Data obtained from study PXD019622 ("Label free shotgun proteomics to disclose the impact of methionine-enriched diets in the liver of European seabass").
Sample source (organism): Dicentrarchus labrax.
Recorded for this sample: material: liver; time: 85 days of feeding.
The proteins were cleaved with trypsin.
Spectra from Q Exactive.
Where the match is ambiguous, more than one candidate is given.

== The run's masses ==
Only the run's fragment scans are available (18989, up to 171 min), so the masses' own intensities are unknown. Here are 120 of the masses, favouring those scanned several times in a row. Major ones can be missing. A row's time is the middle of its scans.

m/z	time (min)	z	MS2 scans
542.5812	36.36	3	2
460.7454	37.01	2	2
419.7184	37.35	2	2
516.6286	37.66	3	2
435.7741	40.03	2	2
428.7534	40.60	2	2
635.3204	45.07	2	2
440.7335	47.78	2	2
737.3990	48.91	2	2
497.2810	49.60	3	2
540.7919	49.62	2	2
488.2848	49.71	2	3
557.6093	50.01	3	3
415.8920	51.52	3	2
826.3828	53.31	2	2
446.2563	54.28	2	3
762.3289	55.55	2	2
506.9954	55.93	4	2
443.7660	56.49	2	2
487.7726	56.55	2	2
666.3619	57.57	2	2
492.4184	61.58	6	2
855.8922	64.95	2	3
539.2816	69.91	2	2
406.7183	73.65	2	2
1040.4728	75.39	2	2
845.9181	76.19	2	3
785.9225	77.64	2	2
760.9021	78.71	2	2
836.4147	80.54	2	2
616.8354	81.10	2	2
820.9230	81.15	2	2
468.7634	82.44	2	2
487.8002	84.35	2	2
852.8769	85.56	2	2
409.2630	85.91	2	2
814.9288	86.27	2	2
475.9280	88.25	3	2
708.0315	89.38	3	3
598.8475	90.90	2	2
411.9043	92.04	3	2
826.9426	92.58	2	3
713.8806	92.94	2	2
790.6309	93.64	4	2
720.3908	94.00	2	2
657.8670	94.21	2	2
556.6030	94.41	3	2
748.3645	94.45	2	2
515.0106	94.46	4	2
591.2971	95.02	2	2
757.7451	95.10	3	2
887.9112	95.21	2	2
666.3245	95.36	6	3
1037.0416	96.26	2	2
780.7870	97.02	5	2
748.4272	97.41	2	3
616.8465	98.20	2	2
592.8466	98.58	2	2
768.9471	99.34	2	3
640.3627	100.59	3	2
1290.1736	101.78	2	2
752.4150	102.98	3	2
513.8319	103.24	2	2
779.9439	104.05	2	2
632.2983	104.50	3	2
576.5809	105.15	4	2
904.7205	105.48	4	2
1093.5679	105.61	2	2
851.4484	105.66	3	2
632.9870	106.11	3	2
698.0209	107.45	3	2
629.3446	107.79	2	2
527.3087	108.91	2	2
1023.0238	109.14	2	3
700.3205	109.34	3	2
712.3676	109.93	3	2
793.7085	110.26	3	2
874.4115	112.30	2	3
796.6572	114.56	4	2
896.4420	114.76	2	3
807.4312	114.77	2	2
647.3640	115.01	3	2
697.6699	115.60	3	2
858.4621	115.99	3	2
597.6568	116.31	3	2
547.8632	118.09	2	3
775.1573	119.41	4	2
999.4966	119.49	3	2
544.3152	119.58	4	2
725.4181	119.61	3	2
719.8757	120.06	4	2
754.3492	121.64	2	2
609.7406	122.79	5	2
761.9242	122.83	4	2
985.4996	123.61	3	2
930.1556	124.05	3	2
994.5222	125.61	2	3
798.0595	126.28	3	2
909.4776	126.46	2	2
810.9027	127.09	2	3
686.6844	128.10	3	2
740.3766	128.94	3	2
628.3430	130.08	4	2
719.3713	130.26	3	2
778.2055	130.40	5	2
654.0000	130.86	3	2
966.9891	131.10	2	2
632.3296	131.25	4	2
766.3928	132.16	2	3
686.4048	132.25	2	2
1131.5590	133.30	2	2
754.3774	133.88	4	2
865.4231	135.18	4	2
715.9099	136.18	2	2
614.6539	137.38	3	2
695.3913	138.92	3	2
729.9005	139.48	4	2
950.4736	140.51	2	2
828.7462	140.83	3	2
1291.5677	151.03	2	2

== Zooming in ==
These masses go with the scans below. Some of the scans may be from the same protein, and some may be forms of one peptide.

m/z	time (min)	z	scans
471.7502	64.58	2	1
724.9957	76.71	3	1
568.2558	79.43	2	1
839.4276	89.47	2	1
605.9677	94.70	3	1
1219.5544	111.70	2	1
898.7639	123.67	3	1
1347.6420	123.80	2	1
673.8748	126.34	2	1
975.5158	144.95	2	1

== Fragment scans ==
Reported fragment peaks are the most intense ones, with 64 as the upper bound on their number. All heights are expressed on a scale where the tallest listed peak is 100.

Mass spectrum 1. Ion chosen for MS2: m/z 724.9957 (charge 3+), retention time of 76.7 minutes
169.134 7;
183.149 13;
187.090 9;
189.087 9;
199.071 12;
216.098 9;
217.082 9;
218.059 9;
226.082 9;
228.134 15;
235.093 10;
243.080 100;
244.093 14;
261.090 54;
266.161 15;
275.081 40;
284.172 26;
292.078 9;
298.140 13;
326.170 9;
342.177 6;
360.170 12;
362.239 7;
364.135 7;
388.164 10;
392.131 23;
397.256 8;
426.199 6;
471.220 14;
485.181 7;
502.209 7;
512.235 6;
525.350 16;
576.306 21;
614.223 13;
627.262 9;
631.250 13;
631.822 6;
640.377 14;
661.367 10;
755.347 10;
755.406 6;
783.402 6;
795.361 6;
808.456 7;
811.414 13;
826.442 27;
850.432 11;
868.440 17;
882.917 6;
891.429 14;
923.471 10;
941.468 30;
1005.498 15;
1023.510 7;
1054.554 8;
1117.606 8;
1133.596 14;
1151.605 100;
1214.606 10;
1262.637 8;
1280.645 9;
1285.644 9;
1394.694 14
Peptide: (+42.01)-SMMC(+57.02)GGLNEPIDADDKIHK - 0.99
Protein: Cystatin-B (CYTB, E6ZIU0)
Ion assignments:
  216.098 internal NE-CO
  218.059 internal C(+57.02)G
  226.082 internal NE-H2O
  228.134 internal LN
  243.080 b2-H2O+
  244.093 internal NE
  261.090 b2+
  266.161 y2-H2O+
  275.081 internal C(+57.02)GG
  284.172 y2+
  292.078 internal MC(+57.02)
  326.170 internal PID
  342.177 internal GGLN
  364.135 a3+
  388.164 internal C(+57.02)GGL
  392.131 b3+
  397.256 y3+
  512.235 internal PIDAD
  525.350 y4+
  576.306 y10++
  627.262 internal PIDADD
  631.822 y11-H2O++
  640.377 y5+
  755.406 y6+
  811.414 y15++
  826.442 y7+
  882.917 y16-NH3++
  891.429 y16++
  941.468 y8+
  1054.554 y9+
  1133.596 y10-H2O+
  1151.605 y10+
  1262.637 y11-H2O+
  1280.645 y11+
  1394.694 y12+

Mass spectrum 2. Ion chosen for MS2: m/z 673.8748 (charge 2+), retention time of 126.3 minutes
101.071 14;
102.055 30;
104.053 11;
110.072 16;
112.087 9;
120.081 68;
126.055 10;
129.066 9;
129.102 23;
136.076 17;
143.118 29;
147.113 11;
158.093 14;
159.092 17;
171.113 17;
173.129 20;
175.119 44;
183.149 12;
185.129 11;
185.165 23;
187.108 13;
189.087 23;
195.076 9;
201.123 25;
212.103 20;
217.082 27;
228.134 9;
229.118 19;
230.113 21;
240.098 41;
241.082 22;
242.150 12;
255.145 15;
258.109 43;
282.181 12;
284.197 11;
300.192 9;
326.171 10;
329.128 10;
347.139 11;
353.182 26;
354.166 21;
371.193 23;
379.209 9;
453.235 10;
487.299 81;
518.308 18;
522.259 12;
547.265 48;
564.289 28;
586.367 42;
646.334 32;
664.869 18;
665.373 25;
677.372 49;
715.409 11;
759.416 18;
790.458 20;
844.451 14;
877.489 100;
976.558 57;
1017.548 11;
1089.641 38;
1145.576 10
Peptide: QEIVSLLNAFGR - 0.99
Protein: ERO1-like protein alpha (ero1a, A0A8C4HE41)
Ion assignments:
  101.071 a1+
  102.055 imm(E)
  112.087 imm(R-NH3)
  120.081 imm(F)
  158.093 y1-NH3+
  173.129 internal SL-CO
  175.119 y1+
  187.108 internal VS
  201.123 internal SL
  228.134 internal LN
  230.113 a2+
  240.098 b2-H2O+
  241.082 b2-NH3+
  258.109 b2+
  282.181 internal IVS-H2O
  300.192 internal IVS
  353.182 b3-H2O+
  354.166 b3-NH3+
  371.193 b3+
  379.209 y3+
  453.235 b4-NH3+
  547.265 y5-NH3+
  564.289 y5+
  664.869 p-H2O++
  665.373 p-H2O++ iso1
  677.372 y6+
  790.458 y7+
  877.489 y8+
  976.558 y9+
  1089.641 y10+

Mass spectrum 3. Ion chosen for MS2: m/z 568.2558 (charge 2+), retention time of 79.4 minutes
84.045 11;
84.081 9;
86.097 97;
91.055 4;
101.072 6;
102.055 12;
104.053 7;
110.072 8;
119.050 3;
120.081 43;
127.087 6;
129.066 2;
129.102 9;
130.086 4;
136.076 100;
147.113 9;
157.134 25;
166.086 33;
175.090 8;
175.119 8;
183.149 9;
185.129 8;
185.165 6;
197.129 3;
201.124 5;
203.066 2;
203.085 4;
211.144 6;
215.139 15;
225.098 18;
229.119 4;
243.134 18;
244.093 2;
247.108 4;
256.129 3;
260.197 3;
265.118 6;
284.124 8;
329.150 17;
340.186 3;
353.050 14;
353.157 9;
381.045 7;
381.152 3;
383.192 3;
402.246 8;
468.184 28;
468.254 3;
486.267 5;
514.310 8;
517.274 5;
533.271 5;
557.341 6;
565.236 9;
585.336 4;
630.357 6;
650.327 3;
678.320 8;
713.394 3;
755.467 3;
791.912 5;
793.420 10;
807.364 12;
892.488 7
Peptide: SHQDPIEYF - 0.99
Protein: Cystatin-B (CYTB, E6ZIU0)
Ion assignments:
  84.045 imm(E-H2O)
  86.097 imm(L/I)
  101.072 imm(Q)
  102.055 imm(E)
  110.072 imm(H)
  120.081 imm(F)
  136.076 imm(Y)
  166.086 y1+
  183.149 internal PI-CO
  211.144 internal PI
  215.139 internal IE-CO
  225.098 b2+
  243.134 internal IE
  244.093 internal QD
  329.150 y2+
  340.186 internal PIE
  353.157 b3+
  381.152 internal HQD
  468.184 b4+
  565.236 b5+
  650.327 a6+
  678.320 b6+
  807.364 b7+

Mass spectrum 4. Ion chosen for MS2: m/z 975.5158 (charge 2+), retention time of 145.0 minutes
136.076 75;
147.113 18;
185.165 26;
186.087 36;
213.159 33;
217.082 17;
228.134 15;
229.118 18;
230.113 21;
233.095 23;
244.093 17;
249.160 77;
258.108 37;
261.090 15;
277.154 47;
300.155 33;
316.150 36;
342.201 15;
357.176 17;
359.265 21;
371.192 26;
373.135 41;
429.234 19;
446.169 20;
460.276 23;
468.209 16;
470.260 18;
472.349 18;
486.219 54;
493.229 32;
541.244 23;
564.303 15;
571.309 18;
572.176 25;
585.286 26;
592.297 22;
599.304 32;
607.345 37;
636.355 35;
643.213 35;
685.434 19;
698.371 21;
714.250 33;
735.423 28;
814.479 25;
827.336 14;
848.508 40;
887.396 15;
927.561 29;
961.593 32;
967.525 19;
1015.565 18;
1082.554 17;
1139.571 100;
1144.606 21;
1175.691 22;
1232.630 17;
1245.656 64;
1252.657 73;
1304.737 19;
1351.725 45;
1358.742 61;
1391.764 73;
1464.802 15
Peptide: YITDVLTEDEALDILVK - 0.99
Protein: Mitochondrial enolase superfamily member 1 (ENOSF1, E6ZJ39)
Ion assignments:
  136.076 imm(Y)
  147.113 y1+
  249.160 a2+
  277.154 b2+
  300.155 internal ALD
  316.150 internal TDV
  342.201 internal LDI
  359.265 y3+
  429.234 internal ITDV
  472.349 y4+
  493.229 b4+
  564.303 a5+
  592.297 b5+
  1015.565 y9+
  1144.606 y10+
  1245.656 y11+
  1358.742 y12+

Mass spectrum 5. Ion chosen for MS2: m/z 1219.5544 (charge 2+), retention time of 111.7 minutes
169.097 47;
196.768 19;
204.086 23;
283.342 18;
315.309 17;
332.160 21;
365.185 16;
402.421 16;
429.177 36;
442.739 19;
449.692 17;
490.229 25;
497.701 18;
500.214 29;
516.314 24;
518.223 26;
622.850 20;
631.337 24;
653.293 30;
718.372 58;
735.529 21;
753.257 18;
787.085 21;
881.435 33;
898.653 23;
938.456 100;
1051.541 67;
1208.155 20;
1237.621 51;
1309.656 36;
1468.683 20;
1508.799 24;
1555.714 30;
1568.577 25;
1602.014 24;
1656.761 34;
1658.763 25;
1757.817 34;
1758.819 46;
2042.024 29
Peptide: EGYPAYTTSC(+57.02)AWLGYSDQQLK - 0.99
Protein: Mitochondrial enolase superfamily member 1 (ENOSF1, E6ZJ39)
Ion assignments:
  169.097 internal PA
  332.160 internal YPA
  429.177 b4-H2O+
  490.229 a5+
  500.214 b5-H2O+
  516.314 y4+
  518.223 b5+
  631.337 y5+
  718.372 y6+
  881.435 y7+
  938.456 y8+
  1051.541 y9+
  1237.621 y10+
  1468.683 y12+
  1555.714 y13+
  1656.761 y14+
  1757.817 y15+
  1758.819 y15+ iso1

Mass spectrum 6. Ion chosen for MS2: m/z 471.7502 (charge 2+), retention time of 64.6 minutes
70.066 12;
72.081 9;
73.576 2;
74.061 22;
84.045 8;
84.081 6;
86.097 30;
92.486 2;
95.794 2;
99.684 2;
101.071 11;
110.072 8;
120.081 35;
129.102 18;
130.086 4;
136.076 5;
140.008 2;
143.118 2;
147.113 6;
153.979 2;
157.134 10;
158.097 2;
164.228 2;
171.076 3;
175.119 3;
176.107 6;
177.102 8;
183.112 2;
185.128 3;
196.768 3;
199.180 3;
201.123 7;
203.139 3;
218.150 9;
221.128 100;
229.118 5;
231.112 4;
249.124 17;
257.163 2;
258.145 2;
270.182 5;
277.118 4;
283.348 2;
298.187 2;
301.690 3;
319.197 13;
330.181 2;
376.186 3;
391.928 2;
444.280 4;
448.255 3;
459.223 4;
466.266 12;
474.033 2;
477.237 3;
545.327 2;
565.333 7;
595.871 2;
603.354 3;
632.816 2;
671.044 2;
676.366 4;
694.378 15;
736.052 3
Peptide: TFEVFTAK - 0.99
Protein: Cystatin-B (CYTB, E6ZIU0)
Ion assignments:
  72.081 imm(V)
  74.061 a1+
  84.045 imm(E-H2O)
  84.081 imm(K-NH3)
  120.081 imm(F)
  129.102 y1-H2O+
  130.086 y1-NH3+
  147.113 y1+
  201.123 y2-NH3+
  218.150 y2+
  221.128 a2+
  229.118 internal EV
  231.112 b2-H2O+
  249.124 b2+
  277.118 internal FE
  319.197 y3+
  376.186 internal FEV
  448.255 y4-H2O+
  459.223 b4-H2O+
  466.266 y4+
  477.237 b4+
  565.333 y5+
  676.366 y6-H2O+
  694.378 y6+

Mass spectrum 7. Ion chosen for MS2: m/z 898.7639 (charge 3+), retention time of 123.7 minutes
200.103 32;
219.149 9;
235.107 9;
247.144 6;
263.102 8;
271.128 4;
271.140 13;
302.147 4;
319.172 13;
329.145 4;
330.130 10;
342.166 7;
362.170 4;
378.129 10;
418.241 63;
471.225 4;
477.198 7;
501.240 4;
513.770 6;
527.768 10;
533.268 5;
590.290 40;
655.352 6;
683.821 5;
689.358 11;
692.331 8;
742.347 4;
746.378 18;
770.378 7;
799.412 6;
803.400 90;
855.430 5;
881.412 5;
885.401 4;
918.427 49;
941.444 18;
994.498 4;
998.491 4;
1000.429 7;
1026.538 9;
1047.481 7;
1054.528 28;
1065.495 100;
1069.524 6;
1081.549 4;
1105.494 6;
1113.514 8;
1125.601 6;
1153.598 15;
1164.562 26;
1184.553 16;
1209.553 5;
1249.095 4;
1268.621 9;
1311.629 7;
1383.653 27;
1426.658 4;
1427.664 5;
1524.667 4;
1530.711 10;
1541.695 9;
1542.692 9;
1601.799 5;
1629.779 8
Peptide: AQALDRDGNLVDDFVFDGGVGDVGSR - 0.99
Protein: L-2-hydroxyglutarate dehydrogenase, mitochondrial (l2hgdh, A0A8C4IQ18)
Ion assignments:
  200.103 b2+
  219.149 internal FV-CO
  235.107 internal DF-CO
  247.144 internal FV
  263.102 internal DF
  271.140 b3+
  302.147 y3-NH3+
  319.172 y3+
  329.145 internal DGGV
  330.130 internal VDD
  362.170 internal DFV
  378.129 internal DDF
  418.241 y4+
  471.225 b9++
  477.198 internal VDDF
  527.768 b10++
  533.268 y5+
  590.290 y6+
  655.352 b6+
  683.821 b13-NH3++
  689.358 y7+
  692.331 b13++
  746.378 y8+
  770.378 b7+
  803.400 y9+
  918.427 y10+
  941.444 b9+
  1026.538 a10+
  1047.481 y11-H2O+
  1054.528 b10+
  1065.495 y11+
  1125.601 a11+
  1153.598 b11+
  1164.562 y12+
  1268.621 b12+
  1311.629 y13+
  1383.653 b13+
  1426.658 y14+
  1427.664 y14+ iso1
  1524.667 y15-NH3+
  1530.711 b14+
  1541.695 y15+
  1542.692 y15+ iso1
  1601.799 a15+
  1629.779 b15+

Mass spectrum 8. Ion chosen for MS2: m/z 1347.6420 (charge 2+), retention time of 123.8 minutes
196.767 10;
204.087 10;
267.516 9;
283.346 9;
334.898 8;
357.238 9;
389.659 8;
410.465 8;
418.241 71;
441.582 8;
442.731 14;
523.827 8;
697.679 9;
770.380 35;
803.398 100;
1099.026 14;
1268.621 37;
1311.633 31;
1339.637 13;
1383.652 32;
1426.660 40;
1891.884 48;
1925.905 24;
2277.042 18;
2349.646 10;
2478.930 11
Same neutral mass as scan 7, in a different charge state and at about the same time. The peaks in common include that scan's b7+, b12+, b13+, y4+, y9+, y13+ and y14+.
Peptide: AQALDRDGNLVDDFVFDGGVGDVGSR - 0.60; or anything else - 0.40
Protein: L-2-hydroxyglutarate dehydrogenase, mitochondrial (l2hgdh, A0A8C4IQ18), if the peptide is right
Ion assignments:
  418.241 y4+
  770.380 b7+
  803.398 y9+
  1268.621 b12+
  1311.633 y13+
  1383.652 b13+
  1426.660 y14+
  1891.884 b17+
  2277.042 b22+

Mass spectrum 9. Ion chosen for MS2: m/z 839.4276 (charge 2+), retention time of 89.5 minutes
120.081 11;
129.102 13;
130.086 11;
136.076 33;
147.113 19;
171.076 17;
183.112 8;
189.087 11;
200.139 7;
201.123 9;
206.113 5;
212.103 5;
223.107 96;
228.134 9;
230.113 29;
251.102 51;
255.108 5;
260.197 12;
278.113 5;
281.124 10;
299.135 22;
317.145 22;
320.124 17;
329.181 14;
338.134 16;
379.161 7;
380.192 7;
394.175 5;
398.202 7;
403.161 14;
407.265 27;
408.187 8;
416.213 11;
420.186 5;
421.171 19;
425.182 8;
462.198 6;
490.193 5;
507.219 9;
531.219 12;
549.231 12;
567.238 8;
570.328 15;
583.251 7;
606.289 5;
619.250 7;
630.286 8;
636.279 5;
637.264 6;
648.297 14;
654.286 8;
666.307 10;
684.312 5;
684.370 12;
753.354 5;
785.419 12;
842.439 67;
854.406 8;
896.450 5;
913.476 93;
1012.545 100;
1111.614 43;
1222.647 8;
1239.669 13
Peptide: SYSTQVVAGTNYFIK - 0.99
Protein: Cystatin-B (CYTB, E6ZIU0)
Ion assignments:
  120.081 imm(F)
  129.102 y1-H2O+
  130.086 y1-NH3+
  136.076 imm(Y)
  147.113 y1+
  171.076 internal ST-H2O
  189.087 internal ST
  200.139 internal QV-CO
  212.103 internal TQ-H2O
  223.107 a2+
  228.134 internal QV
  230.113 internal TQ
  251.102 b2+
  260.197 y2+
  278.113 internal NY
  299.135 internal STQ-H2O
  317.145 internal STQ
  320.124 b3-H2O+
  329.181 internal TQV
  338.134 b3+
  379.161 internal TNY
  407.265 y3+
  416.213 internal STQV
  421.171 b4-H2O+
  425.182 internal NYF
  549.231 b5-H2O+
  567.238 b5+
  570.328 y4+
  648.297 b6-H2O+
  666.307 b6+
  684.370 y5+
  785.419 y6+
  842.439 y7+
  896.450 y8-NH3+
  913.476 y8+
  1012.545 y9+
  1111.614 y10+
  1222.647 y11-NH3+
  1239.669 y11+

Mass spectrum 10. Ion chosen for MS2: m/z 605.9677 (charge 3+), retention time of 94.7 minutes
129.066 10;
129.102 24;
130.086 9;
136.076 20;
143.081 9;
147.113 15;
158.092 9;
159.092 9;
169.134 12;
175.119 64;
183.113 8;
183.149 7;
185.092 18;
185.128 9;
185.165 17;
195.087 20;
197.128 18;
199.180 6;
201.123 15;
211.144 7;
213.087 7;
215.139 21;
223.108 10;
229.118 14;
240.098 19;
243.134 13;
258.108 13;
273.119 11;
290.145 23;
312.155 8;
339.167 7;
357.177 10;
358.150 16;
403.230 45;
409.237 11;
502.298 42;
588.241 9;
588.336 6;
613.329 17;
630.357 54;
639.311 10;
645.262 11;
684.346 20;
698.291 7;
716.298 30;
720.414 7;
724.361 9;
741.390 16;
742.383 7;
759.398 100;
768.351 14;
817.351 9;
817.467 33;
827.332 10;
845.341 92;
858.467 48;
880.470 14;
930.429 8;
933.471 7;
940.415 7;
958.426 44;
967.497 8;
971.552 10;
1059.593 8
Peptide: GHYTEGAELVEQVIDR - 0.99
Protein: Tubulin beta chain (TUB, E6ZF69)
Ion assignments:
  129.066 internal GA
  136.076 imm(Y)
  158.092 y1-NH3+
  175.119 y1+
  195.087 b2+
  201.123 internal VE-CO
  215.139 internal EL-CO
  229.118 internal VE
  240.098 internal EQ-H2O
  243.134 internal EL
  258.108 internal EQ
  273.119 y2-NH3+
  290.145 y2+
  339.167 internal VEQ-H2O
  357.177 internal VEQ
  358.150 b3+
  403.230 y3+
  502.298 y4+
  588.241 b5+
  613.329 y5-NH3+
  630.357 y5+
  645.262 b6+
  698.291 b7-H2O+
  716.298 b7+
  741.390 y6-H2O+
  759.398 y6+
  817.351 a8+
  827.332 b8-H2O+
  845.341 b8+
  858.467 y7+
  930.429 a9+
  940.415 b9-H2O+
  958.426 b9+
  971.552 y8+

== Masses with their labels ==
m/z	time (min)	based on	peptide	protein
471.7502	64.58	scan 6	TFEVFTAK	CYTB
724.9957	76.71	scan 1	(+42.01)-SMMC(+57.02)GGLNEPIDADDKIHK	CYTB
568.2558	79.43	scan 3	SHQDPIEYF	CYTB
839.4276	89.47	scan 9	SYSTQVVAGTNYFIK	CYTB
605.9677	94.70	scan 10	GHYTEGAELVEQVIDR	TUB
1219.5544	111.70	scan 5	EGYPAYTTSC(+57.02)AWLGYSDQQLK	ENOSF1
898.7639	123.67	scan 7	AQALDRDGNLVDDFVFDGGVGDVGSR	l2hgdh
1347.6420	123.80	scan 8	AQALDRDGNLVDDFVFDGGVGDVGSR (uncertain)	l2hgdh, if the peptide is right
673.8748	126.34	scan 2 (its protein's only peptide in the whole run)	QEIVSLLNAFGR	ero1a (rests on one peptide)
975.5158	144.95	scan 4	YITDVLTEDEALDILVK	ENOSF1

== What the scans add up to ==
- Scans 1, 3, 6 and 9: 4 peptides of Cystatin-B (CYTB, E6ZIU0). These scans cover residues 2-20, 36-58 and 92-100 of its 100 residues.
- Scans 4 and 5: 2 peptides of Mitochondrial enolase superfamily member 1 (ENOSF1, E6ZJ39). These scans cover residues 151-167 and 182-202 of its 437 residues.